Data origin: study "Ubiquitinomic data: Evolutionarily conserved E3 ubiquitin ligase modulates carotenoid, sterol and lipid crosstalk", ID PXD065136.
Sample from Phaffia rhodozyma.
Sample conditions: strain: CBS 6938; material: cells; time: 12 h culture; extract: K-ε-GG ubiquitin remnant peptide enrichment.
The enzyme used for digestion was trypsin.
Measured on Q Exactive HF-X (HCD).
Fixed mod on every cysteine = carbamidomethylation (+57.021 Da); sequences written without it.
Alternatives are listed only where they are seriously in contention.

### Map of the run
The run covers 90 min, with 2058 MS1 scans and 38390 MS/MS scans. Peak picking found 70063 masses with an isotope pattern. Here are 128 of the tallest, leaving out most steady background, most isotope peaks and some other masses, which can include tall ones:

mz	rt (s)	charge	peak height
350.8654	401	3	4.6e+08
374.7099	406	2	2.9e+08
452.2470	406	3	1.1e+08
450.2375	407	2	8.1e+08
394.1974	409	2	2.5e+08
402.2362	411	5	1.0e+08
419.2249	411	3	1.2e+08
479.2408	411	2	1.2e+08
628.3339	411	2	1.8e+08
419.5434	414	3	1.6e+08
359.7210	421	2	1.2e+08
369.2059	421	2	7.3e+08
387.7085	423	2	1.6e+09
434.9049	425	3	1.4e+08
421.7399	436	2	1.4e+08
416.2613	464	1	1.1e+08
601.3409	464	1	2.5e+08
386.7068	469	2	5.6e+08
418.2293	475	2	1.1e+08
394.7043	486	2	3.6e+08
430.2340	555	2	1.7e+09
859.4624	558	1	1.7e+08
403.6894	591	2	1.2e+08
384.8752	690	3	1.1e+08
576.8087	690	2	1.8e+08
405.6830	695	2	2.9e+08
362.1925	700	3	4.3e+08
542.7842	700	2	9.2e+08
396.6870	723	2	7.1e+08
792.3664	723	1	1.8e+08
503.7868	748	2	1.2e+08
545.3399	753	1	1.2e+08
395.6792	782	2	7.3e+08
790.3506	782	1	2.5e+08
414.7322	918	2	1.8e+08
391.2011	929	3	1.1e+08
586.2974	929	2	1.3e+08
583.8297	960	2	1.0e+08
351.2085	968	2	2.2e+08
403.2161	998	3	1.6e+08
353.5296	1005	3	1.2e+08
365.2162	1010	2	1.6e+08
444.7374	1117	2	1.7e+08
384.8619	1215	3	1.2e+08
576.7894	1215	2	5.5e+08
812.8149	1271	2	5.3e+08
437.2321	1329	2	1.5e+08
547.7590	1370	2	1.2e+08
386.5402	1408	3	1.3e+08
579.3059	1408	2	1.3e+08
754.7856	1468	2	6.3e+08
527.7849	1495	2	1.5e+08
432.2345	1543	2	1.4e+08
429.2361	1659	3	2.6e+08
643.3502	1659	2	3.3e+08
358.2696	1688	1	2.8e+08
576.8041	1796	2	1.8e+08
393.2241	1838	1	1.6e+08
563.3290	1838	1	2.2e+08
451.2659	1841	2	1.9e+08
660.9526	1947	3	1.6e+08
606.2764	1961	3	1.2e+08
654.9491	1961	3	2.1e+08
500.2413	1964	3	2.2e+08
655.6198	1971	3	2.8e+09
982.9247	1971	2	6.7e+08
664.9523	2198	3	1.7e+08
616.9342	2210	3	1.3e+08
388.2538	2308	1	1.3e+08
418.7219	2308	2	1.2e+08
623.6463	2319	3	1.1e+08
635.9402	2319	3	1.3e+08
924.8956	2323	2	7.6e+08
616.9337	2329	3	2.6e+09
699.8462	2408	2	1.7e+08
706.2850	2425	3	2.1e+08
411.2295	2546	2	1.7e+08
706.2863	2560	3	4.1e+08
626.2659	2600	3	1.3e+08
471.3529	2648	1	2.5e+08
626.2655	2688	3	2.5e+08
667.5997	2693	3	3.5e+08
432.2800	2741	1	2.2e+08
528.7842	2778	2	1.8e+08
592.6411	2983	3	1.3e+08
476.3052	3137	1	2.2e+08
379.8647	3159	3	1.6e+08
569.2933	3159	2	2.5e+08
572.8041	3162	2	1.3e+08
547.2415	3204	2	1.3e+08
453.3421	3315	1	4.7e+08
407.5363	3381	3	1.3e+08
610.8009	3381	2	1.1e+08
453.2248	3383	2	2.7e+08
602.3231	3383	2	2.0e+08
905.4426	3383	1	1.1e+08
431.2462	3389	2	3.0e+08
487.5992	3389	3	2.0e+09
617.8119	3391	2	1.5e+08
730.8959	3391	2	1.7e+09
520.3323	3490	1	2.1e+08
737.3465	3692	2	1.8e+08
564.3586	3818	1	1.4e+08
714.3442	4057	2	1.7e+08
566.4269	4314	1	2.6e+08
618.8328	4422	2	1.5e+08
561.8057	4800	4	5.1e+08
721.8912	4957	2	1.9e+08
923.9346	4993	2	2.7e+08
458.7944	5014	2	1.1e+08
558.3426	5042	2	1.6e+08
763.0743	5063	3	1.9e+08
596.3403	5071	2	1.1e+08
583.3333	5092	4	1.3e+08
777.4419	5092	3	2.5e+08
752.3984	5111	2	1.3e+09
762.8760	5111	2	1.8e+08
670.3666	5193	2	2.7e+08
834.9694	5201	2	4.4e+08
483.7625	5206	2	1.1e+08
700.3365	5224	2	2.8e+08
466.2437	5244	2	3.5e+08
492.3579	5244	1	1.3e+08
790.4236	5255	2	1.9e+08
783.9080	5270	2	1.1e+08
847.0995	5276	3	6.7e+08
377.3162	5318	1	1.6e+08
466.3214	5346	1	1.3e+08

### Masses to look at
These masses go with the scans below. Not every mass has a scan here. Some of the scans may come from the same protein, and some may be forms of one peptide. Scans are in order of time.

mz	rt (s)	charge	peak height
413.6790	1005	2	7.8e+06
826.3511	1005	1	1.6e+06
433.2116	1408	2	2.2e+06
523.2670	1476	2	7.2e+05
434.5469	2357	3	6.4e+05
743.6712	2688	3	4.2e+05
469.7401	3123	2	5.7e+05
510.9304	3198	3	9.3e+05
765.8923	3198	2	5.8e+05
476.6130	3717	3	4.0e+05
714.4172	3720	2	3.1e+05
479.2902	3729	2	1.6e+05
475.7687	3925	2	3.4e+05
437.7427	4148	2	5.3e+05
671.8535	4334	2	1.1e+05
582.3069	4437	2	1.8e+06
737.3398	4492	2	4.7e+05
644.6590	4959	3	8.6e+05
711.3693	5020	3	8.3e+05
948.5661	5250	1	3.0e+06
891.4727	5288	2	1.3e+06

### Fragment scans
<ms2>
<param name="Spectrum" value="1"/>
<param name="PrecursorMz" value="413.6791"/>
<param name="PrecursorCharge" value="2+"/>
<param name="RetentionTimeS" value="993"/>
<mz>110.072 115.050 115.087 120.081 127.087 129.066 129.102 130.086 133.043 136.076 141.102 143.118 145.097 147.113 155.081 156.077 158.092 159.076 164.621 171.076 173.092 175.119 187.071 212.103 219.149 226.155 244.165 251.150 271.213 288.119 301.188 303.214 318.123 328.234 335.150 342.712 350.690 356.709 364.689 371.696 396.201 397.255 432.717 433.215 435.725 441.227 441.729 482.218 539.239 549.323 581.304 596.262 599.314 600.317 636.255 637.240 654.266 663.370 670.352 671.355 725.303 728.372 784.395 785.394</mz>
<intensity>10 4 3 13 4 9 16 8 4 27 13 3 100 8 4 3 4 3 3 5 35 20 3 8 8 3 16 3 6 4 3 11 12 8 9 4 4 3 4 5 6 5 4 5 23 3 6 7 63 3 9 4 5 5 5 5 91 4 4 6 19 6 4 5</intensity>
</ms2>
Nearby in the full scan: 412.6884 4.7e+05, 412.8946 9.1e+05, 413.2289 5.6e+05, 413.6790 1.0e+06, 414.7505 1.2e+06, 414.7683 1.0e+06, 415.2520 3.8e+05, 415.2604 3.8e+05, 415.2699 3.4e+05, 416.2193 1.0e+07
Shortlist:
#1 TADGFCR, probability 0.99
Marked peaks:
175.12 → y1
335.15 → y2
482.22 → y3
539.24 → y4
654.27 → y5
725.30 → y6
173.09 → b2
288.12 → b3
158.09 → y1-NH3
318.12 → y2-NH3
636.26 → y5-H2O
637.24 → y5-NH3
155.08 → b2-H2O
145.10 → a2
159.08 → internal AD-CO
187.07 → internal AD
120.08 → F immonium
133.04 → C(cam) immonium

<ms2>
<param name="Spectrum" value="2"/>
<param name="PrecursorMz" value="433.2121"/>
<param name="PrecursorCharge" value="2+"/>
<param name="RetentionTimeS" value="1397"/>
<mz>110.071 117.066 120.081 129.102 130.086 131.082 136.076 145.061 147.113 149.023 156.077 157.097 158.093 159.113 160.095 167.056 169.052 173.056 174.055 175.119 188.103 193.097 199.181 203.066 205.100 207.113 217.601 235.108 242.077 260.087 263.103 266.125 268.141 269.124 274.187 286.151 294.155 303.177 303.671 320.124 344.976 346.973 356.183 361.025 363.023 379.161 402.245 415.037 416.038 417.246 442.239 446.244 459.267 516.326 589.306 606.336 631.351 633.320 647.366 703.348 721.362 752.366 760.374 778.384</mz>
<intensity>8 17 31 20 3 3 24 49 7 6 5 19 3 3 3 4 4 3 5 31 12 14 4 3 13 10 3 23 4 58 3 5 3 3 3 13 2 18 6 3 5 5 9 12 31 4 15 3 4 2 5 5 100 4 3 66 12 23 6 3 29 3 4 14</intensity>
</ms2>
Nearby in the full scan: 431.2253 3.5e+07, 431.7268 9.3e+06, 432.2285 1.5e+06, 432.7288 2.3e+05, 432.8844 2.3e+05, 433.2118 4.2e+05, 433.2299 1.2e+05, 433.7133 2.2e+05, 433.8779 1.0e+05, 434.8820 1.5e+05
Shortlist:
#1 SGDFGVQR, probability 0.99
Marked peaks:
175.12 → y1
303.18 → y2
402.25 → y3
459.27 → y4
606.34 → y5
303.67 → y5++
721.36 → y6
778.38 → y7
145.06 → b2
260.09 → b3
158.09 → y1-NH3
286.15 → y2-NH3
442.24 → y4-NH3
589.31 → y5-NH3
703.35 → y6-H2O
760.37 → y7-H2O
242.08 → b3-H2O
117.07 → a2
129.10 → internal GV-CO
157.10 → internal GV
173.06 → internal GD
235.11 → internal DF-CO
263.10 → internal DF
320.12 → internal GDF
120.08 → F immonium

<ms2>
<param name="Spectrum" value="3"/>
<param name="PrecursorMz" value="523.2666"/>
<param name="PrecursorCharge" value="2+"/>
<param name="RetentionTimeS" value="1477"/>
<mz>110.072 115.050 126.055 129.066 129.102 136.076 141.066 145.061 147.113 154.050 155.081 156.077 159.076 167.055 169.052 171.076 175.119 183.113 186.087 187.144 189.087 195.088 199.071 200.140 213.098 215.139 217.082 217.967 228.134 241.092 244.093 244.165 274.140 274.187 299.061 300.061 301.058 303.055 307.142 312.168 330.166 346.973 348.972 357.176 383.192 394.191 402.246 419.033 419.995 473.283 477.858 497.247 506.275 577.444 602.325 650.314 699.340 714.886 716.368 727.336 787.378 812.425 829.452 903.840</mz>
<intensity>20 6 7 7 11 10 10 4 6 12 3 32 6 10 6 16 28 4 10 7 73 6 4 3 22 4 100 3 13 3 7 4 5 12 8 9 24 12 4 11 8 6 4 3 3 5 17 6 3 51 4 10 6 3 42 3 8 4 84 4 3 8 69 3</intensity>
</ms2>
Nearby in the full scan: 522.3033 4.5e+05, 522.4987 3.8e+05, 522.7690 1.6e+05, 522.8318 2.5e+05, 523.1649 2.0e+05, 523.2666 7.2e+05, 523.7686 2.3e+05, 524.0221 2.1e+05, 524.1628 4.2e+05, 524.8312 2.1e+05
Shortlist:
#1 SELNEAQVR, probability 0.99
Marked peaks:
175.12 → y1
274.19 → y2
402.25 → y3
473.28 → y4
602.33 → y5
716.37 → y6
829.45 → y7
217.08 → b2
330.17 → b3
699.34 → y6-NH3
812.43 → y7-NH3
199.07 → b2-H2O
189.09 → a2
200.14 → internal LN-CO
228.13 → internal LN
244.09 → internal NE
357.18 → internal ELN

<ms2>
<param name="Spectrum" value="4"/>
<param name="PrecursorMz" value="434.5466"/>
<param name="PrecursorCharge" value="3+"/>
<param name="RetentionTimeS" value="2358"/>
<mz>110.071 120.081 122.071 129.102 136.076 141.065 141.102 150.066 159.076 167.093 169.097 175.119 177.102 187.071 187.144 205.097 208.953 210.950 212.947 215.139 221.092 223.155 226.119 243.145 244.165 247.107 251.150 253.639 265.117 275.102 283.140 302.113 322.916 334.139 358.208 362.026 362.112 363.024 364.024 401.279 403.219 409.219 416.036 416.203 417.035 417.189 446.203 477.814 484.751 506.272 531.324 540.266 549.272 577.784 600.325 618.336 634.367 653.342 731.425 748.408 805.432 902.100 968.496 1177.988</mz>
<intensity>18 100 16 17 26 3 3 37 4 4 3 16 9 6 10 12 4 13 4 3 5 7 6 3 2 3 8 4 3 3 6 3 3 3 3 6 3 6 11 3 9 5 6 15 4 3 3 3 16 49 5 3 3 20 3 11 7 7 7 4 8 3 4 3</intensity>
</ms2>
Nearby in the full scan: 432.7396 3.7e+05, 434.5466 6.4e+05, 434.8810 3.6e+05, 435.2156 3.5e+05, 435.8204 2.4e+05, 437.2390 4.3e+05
Shortlist:
#1 FGEYGNKPSFR, probability 0.99
Marked peaks:
175.12 → y1
409.22 → y3
506.27 → y4
253.64 → y4++
634.37 → y5
748.41 → y6
805.43 → y7
403.22 → y7++
968.50 → y8
484.75 → y8++
549.27 → y9++
577.78 → y10++
205.10 → b2
334.14 → b3
540.27 → y9-H2O++
177.10 → a2
159.08 → internal GE-CO
187.07 → internal GE
221.09 → internal YG
243.15 → internal NK
120.08 → F immonium
136.08 → Y immonium

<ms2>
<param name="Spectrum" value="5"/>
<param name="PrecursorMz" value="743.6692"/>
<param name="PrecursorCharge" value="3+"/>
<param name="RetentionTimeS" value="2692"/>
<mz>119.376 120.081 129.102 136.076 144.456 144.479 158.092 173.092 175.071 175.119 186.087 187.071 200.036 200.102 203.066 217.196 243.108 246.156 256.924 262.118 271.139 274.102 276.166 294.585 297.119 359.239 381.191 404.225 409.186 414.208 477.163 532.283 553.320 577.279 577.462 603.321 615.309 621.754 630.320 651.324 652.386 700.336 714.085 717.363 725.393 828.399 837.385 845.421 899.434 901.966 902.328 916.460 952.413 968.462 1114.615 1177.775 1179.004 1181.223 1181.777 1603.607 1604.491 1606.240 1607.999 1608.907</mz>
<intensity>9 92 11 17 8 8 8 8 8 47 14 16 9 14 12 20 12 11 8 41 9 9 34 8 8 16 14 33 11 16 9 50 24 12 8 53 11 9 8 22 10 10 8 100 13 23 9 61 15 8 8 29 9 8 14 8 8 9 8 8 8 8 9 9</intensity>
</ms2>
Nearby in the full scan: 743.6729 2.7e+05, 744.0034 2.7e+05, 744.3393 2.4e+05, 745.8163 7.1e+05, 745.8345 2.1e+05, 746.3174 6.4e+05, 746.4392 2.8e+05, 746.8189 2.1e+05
Shortlist:
#1 GGFFK(+114.04)DADSSDAAQNAQQTR as its M+1 isotope, probability 0.99
Marked peaks:
175.12 → y1
276.17 → y2
404.23 → y3
532.28 → y4
603.32 → y5
717.36 → y6
845.42 → y7
916.46 → y8
262.12 → b3
409.19 → b4
651.32 → b5
837.39 → b7
952.41 → b8
158.09 → y1-NH3
700.34 → y6-NH3
828.40 → y7-NH3
414.21 → y7-H2O++
899.43 → y8-NH3
381.19 → a4
175.07 → internal SS
186.09 → internal NA
187.07 → internal DA
200.10 → internal AQ
203.07 → internal DS
243.11 → internal QN
271.14 → internal AAQ
274.10 → internal ADS
120.08 → F immonium

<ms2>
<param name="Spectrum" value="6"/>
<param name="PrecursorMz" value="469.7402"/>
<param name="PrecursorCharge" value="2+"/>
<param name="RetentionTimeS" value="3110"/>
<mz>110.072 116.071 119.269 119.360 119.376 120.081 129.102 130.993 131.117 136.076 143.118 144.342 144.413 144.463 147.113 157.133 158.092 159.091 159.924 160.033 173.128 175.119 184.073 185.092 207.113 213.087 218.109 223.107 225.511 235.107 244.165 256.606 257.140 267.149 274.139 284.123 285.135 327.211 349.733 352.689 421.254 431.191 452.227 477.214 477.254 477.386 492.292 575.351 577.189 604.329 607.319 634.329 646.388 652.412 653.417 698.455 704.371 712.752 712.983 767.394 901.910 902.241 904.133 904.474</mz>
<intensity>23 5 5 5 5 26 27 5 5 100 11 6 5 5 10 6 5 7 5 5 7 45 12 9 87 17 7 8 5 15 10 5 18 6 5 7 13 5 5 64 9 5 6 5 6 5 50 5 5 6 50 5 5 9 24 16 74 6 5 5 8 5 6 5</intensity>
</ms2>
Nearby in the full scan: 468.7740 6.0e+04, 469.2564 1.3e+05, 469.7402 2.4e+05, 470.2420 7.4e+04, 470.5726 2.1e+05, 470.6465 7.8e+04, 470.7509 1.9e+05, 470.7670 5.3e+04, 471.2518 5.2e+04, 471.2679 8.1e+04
Shortlist: no reliable match

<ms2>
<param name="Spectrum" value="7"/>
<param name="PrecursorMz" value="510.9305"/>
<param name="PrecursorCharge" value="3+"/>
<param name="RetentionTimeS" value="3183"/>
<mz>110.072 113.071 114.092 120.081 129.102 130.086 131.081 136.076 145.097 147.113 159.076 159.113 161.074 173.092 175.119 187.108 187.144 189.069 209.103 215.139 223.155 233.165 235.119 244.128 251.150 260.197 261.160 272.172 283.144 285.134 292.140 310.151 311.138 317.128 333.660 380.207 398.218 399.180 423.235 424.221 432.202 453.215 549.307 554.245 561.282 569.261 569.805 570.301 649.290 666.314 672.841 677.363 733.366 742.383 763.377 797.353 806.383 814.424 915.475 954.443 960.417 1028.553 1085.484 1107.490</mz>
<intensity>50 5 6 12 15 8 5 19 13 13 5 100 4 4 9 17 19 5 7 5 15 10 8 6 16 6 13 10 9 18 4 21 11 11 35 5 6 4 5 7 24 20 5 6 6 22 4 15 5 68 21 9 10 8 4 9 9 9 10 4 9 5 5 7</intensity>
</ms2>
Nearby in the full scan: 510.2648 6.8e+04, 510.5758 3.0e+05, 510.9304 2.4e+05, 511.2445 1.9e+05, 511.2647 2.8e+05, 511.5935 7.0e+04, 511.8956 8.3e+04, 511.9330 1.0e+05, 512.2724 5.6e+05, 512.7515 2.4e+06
Shortlist:
#1 SVGMQLTHQSAMLK, probability 0.99
Marked peaks:
147.11 → y1
260.20 → y2
549.31 → y5
677.36 → y6
814.42 → y7
915.48 → y8
1028.55 → y9
672.84 → y12++
187.11 → b2
244.13 → b3
129.10 → y1-H2O
130.09 → y1-NH3
569.81 → y10-H2O++
570.30 → y10-NH3++
159.11 → a2
317.13 → internal GMQ
110.07 → H immonium
Likely co-fragmented peptide: TAHLFYMPHCPR, 3+, precursor 510.58. Ions: b2 173.09, y1 175.12, y2 272.17, b3 310.15, b4 423.24, y3 432.20, y4 569.26, y5 666.31, b6 733.37, y6 797.35, y7 960.42, y8 1107.49

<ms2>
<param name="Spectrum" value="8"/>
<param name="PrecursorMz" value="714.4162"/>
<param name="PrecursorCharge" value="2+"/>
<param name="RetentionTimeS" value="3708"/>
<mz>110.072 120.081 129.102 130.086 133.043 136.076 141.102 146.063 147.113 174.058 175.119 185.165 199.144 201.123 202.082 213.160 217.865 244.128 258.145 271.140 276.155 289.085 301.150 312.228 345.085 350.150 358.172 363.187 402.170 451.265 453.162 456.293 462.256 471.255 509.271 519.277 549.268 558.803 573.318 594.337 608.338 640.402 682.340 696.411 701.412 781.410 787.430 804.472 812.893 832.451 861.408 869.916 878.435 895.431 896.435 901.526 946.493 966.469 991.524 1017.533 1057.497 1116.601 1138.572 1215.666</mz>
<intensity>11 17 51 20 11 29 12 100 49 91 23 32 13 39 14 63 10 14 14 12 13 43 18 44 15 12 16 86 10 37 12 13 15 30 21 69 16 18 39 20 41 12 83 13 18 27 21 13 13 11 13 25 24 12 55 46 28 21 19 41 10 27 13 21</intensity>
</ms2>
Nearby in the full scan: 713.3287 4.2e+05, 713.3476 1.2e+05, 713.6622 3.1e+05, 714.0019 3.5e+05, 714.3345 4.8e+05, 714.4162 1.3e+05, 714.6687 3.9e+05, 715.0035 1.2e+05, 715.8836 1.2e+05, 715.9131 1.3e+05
Shortlist:
#1 IVVVANMKPVAMR, probability 0.99
Marked peaks:
175.12 → y1
573.32 → y5
701.41 → y6
832.45 → y7
946.49 → y8
1017.53 → y9
509.27 → y9++
1116.60 → y10
558.80 → y10++
1215.67 → y11
608.34 → y11++
213.16 → b2
312.23 → b3
185.17 → a2

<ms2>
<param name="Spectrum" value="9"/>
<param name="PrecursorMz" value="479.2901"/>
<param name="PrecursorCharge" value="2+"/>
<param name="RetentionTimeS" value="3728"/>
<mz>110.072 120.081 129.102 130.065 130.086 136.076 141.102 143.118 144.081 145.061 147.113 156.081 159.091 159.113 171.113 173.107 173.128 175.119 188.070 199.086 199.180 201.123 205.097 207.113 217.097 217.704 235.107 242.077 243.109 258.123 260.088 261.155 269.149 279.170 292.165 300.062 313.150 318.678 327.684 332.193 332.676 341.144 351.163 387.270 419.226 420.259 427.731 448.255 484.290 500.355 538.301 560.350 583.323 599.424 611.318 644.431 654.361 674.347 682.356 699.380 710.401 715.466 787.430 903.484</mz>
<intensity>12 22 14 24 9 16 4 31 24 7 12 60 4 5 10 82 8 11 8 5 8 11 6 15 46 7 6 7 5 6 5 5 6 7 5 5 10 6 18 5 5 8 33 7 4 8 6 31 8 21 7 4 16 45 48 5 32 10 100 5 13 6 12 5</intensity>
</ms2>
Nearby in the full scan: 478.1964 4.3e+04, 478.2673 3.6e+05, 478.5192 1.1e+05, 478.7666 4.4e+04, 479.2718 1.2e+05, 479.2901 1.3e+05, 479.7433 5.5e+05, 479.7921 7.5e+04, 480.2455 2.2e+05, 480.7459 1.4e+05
Shortlist:
#1 GDSVVIVLR, probability 0.90
Marked peaks:
175.12 → y1
387.27 → y3
500.36 → y4
599.42 → y5
260.09 → b3
242.08 → b3-H2O
341.14 → b4-H2O
145.06 → a2

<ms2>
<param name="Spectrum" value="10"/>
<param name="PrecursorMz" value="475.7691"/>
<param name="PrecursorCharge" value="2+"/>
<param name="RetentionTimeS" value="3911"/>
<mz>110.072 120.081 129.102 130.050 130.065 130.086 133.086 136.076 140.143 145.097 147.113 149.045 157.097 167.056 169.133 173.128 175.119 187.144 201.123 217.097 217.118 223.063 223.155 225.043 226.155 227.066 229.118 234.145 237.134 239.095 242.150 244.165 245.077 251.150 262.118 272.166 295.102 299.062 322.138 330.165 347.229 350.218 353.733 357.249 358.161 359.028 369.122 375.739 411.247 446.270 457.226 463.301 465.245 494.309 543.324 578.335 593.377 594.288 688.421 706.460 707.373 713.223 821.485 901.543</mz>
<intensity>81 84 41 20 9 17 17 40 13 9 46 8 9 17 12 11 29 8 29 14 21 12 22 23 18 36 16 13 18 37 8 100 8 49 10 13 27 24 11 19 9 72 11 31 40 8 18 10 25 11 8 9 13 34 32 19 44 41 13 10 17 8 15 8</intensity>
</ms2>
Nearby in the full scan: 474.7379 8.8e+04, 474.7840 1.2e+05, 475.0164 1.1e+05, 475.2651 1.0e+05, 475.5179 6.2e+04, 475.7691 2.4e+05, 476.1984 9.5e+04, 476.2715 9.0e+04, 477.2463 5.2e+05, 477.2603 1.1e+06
Shortlist:
#1 (+42.01)-SDLVHLPK, probability 0.99
Marked peaks:
147.11 → y1
244.17 → y2
357.25 → y3
494.31 → y4
593.38 → y5
706.46 → y6
353.73 → y6++
821.49 → y7
411.25 → y7++
130.05 → b1
245.08 → b2
358.16 → b3
457.23 → b4
594.29 → b5
707.37 → b6
129.10 → y1-H2O
130.09 → y1-NH3
226.16 → y2-H2O
227.07 → b2-H2O
330.17 → a3
201.12 → internal DL-CO
223.16 → internal HL-CO
229.12 → internal DL
237.13 → internal VH
251.15 → internal HL
350.22 → internal LVH
463.30 → internal LVHL
465.25 → internal DLVH
110.07 → H immonium

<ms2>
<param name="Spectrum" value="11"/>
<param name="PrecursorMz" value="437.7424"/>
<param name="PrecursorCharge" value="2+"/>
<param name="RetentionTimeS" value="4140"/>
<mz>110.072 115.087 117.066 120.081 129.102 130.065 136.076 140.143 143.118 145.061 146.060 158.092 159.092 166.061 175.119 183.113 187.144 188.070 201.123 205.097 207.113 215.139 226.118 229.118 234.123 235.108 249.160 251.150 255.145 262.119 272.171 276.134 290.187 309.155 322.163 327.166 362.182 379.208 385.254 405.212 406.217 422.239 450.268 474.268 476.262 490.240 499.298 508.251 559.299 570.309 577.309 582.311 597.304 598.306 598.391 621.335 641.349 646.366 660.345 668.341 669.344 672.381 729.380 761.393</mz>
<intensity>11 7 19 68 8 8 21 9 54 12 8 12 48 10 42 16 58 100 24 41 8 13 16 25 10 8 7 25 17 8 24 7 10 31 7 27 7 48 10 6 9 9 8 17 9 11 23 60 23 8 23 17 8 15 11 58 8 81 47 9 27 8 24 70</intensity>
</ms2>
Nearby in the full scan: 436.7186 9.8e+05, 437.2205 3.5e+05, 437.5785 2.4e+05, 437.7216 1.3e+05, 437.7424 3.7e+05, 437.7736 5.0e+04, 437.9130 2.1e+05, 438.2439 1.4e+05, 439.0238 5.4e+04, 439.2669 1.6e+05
Shortlist:
#1 IDFNIPR, probability 0.99
Marked peaks:
175.12 → y1
272.17 → y2
385.25 → y3
499.30 → y4
646.37 → y5
761.39 → y6
229.12 → b2
158.09 → y1-NH3
255.15 → y2-NH3
201.12 → a2
120.08 → F immonium
Likely co-fragmented peptide: IHPQTIIEGFR, 3+, precursor 437.58. Ions: b2 251.15, y3 379.21, b4 476.26, y4 508.25, b5 577.31, y5 621.34

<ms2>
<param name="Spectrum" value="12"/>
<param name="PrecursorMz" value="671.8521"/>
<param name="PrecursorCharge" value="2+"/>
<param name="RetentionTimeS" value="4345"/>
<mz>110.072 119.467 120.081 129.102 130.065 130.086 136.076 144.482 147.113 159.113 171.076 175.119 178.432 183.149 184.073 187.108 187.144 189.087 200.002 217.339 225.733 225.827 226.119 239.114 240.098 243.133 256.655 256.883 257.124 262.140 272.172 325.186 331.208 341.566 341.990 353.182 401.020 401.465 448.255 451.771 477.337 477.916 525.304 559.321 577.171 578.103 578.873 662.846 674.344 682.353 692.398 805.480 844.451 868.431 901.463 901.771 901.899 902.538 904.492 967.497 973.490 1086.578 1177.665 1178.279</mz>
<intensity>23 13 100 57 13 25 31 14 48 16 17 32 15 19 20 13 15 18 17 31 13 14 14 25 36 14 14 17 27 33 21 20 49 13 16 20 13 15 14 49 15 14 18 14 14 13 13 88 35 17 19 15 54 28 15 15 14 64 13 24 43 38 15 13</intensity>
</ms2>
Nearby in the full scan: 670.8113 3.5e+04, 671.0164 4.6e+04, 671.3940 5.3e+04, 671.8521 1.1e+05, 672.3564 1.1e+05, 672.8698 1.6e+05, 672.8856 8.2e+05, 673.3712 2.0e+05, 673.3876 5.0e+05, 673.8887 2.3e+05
Shortlist:
#1 QQIEGLDLDGVR, probability 0.99
Marked peaks:
175.12 → y1
331.21 → y3
559.32 → y5
674.34 → y6
844.45 → y8
973.49 → y9
1086.58 → y10
257.12 → b2
239.11 → b2-H2O
240.10 → b2-NH3
353.18 → b3-NH3
662.85 → p-H2O++

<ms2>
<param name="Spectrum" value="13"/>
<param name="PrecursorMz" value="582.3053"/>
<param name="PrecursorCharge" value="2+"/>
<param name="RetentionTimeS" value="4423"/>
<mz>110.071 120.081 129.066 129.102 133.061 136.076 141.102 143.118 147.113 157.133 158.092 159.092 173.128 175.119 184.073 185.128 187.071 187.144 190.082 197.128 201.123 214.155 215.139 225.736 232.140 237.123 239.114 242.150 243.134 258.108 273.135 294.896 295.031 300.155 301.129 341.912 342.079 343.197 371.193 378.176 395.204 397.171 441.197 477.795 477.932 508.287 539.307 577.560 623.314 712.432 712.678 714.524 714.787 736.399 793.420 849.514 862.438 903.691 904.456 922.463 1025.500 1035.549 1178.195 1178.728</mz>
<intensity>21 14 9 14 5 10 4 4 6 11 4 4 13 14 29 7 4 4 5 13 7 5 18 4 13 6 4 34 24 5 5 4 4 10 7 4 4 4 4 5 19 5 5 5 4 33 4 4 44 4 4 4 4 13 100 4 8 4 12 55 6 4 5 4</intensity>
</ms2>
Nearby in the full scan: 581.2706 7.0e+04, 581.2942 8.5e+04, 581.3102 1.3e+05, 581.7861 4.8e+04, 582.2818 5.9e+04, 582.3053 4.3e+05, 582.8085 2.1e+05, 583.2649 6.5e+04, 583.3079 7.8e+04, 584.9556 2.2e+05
Shortlist:
#1 GALEGIDLYGR, probability 0.99
Marked peaks:
175.12 → y1
232.14 → y2
395.20 → y3
508.29 → y4
623.31 → y5
736.40 → y6
793.42 → y7
922.46 → y8
1035.55 → y9
129.07 → b2
242.15 → b3
371.19 → b4
158.09 → y1-NH3
378.18 → y3-NH3
904.46 → y8-H2O
214.16 → a3
343.20 → a4
157.13 → internal AL-CO
185.13 → internal AL
187.07 → internal EG
215.14 → internal LE-CO
243.13 → internal LE
300.16 → internal LEG
136.08 → Y immonium

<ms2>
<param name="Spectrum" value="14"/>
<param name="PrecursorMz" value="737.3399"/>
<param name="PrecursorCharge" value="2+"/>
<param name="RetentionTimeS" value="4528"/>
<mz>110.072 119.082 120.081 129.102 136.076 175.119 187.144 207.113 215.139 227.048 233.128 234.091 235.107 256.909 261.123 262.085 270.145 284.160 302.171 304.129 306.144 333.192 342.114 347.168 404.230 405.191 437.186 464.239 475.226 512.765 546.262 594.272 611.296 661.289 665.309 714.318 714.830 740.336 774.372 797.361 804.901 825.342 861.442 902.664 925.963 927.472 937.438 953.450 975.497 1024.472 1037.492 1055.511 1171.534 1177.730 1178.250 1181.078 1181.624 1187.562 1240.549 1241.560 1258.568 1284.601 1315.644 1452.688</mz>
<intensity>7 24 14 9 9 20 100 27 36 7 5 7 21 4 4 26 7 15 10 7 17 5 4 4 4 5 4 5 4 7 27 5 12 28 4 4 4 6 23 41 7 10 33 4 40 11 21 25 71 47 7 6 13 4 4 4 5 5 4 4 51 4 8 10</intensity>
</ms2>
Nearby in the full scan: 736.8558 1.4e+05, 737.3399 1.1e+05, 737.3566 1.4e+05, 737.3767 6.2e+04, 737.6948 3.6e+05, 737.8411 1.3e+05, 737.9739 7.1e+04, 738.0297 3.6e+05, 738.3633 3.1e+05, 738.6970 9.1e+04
Shortlist:
#1 SFAMVLCATSSDGK, probability 0.90
Marked peaks:
594.27 → y6
665.31 → y7
825.34 → y8
1037.49 → y10
235.11 → b2
306.14 → b3
437.19 → b4
129.10 → y1-H2O
207.11 → a2
120.08 → F immonium
Likely co-fragmented peptide: TISFSYIDAQGDR, 2+, precursor 736.86. Ions: y1 175.12, b2 215.14, b3 302.17, y3 347.17, y4 475.23, y5 546.26, y6 661.29, y7 774.37, y8 937.44, y9 1024.47, y10 1171.53, y11 1258.57

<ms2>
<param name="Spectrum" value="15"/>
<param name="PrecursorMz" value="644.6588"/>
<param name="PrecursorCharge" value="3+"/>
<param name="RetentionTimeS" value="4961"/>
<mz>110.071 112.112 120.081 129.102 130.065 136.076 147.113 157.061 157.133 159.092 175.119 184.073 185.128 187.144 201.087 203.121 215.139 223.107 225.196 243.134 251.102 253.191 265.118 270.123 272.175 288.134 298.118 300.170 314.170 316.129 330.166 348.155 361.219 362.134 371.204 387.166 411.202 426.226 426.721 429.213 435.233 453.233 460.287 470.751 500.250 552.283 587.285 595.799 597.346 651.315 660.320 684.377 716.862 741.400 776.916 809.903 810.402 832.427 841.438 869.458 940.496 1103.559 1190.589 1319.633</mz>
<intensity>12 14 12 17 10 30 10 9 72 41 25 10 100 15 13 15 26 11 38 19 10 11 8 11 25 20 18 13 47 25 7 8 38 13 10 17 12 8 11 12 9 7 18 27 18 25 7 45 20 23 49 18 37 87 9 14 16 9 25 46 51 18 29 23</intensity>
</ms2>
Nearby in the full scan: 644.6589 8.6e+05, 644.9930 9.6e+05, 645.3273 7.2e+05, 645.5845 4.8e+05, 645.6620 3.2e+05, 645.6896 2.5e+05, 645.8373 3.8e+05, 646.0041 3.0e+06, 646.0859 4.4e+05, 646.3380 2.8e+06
Shortlist:
#1 LAEWLESYAQGSHVSVR, probability 0.99
Marked peaks:
175.12 → y1
361.22 → y3
460.29 → y4
597.35 → y5
684.38 → y6
741.40 → y7
371.20 → y7++
869.46 → y8
435.23 → y8++
940.50 → y9
470.75 → y9++
1103.56 → y10
552.28 → y10++
1190.59 → y11
595.80 → y11++
1319.63 → y12
660.32 → y12++
716.86 → y13++
809.90 → y14++
185.13 → b2
314.17 → b3
500.25 → b4
426.23 → y8-H2O++
426.72 → y8-NH3++
587.29 → y11-NH3++
651.32 → y12-H2O++
157.13 → a2
201.09 → internal AE
215.14 → internal LE-CO
223.11 → internal SY-CO
243.13 → internal LE
251.10 → internal SY
272.18 → internal WL-CO
288.13 → internal EW-CO
298.12 → internal EW-H2O
300.17 → internal WL
316.13 → internal EW
330.17 → internal LES
387.17 → internal AEW
411.20 → internal EWL-H2O
429.21 → internal EWL
110.07 → H immonium
136.08 → Y immonium
159.09 → W immonium
810.40 → y14++ M+1

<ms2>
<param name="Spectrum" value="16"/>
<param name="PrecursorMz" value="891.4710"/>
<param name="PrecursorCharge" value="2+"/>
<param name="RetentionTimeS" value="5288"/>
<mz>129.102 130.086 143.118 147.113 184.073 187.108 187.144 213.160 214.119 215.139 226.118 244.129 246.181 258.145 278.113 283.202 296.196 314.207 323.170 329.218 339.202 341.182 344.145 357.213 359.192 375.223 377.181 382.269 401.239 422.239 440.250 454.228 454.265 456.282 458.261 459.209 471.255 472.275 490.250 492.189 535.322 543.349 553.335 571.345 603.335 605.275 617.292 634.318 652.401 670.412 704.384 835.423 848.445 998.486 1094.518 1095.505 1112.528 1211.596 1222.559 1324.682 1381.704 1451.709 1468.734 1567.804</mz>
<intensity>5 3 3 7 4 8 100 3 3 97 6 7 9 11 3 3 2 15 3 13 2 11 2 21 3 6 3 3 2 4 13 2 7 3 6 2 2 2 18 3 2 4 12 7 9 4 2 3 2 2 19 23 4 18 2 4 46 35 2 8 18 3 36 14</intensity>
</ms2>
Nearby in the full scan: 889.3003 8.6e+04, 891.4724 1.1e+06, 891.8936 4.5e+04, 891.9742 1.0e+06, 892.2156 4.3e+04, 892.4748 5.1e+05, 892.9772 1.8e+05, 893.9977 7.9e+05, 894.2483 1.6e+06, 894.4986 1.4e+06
Shortlist:
#1 TIVSGLVNYMTIDEVK, probability 0.99
Marked peaks:
147.11 → y1
246.18 → y2
375.22 → y3
490.25 → y4
603.34 → y5
704.38 → y6
835.42 → y7
998.49 → y8
1112.53 → y9
1211.60 → y10
1324.68 → y11
1381.70 → y12
1468.73 → y13
1567.80 → y14
215.14 → b2
314.21 → b3
401.24 → b4
458.26 → b5
571.35 → b6
670.41 → b7
129.10 → y1-H2O
130.09 → y1-NH3
357.21 → y3-H2O
1094.52 → y9-H2O
1095.51 → y9-NH3
1451.71 → y13-NH3
296.20 → b3-H2O
440.25 → b5-H2O
553.34 → b6-H2O
652.40 → b7-H2O
187.14 → a2
543.35 → a6
187.11 → internal VS
213.16 → internal IV
214.12 → internal VN
226.12 → internal VSG-H2O
244.13 → internal VSG
258.15 → internal SGL
278.11 → internal NY
344.15 → internal DEV
377.18 → internal VNY
459.21 → internal TIDE

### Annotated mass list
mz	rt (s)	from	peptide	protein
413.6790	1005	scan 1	TADGFCR	Nucleic acid-binding protein (A0A0F7SIR2)
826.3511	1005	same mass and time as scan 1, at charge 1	TADGFCR	Nucleic acid-binding protein (A0A0F7SIR2)
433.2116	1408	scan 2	SGDFGVQR	28 kDa ribonucleoprotein (A0A0F7SR41)
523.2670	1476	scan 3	SELNEAQVR	Small nuclear ribonucleoprotein Sm D2 (A0A0F7SKR0)
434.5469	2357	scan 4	FGEYGNKPSFR	28 kDa ribonucleoprotein (A0A0F7SR41)
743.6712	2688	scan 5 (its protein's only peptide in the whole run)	GGFFK(+114.04)DADSSDAAQNAQQTR as its M+1 isotope	DUF202 domain-containing protein (A0A0F7SRM4) (rests on one peptide)
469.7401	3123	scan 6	no label	-
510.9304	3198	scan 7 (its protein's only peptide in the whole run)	SVGMQLTHQSAMLK	Vacuolar sorting protein VPS24 (A0A0F7SK12) (rests on one peptide)
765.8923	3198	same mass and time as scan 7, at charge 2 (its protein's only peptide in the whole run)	SVGMQLTHQSAMLK	Vacuolar sorting protein VPS24 (A0A0F7SK12) (rests on one peptide)
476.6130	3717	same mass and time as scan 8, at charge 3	IVVVANMKPVAMR	Nucleic acid-binding protein (A0A0F7SIR2)
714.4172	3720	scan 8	IVVVANMKPVAMR	Nucleic acid-binding protein (A0A0F7SIR2)
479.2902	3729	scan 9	GDSVVIVLR	Small nuclear ribonucleoprotein Sm D2 (A0A0F7SKR0)
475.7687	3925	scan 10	(+42.01)-SDLVHLPK	Small nuclear ribonucleoprotein Sm D2 (A0A0F7SKR0)
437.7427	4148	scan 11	IDFNIPR	28 kDa ribonucleoprotein (A0A0F7SR41)
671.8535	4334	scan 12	QQIEGLDLDGVR	28 kDa ribonucleoprotein (A0A0F7SR41)
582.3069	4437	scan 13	GALEGIDLYGR	28 kDa ribonucleoprotein (A0A0F7SR41)
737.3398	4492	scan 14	SFAMVLCATSSDGK	Nucleic acid-binding protein (A0A0F7SIR2)
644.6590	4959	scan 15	LAEWLESYAQGSHVSVR	28 kDa ribonucleoprotein (A0A0F7SR41)
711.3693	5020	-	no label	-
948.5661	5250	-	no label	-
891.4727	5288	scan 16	TIVSGLVNYMTIDEVK	Nucleic acid-binding protein (A0A0F7SIR2)

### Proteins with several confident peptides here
- Scans 1, 8, 14 and 16: 4 peptides of Nucleic acid-binding protein (A0A0F7SIR2, Phaffia rhodozyma). These scans cover residues 277-292, 296-308, 312-325 and 397-403 of its 413 residues.
- Scans 2, 4, 11, 12, 13 and 15: 6 peptides of 28 kDa ribonucleoprotein (A0A0F7SR41, Phaffia rhodozyma). These scans cover residues 44-54, 127-137, 175-191, 217-228, 232-238 and 266-273 of its 331 residues.
- Scans 3, 9 and 10: 3 peptides of Small nuclear ribonucleoprotein Sm D2 (A0A0F7SKR0, Phaffia rhodozyma). These scans cover residues 2-18 and 74-82 of its 85 residues.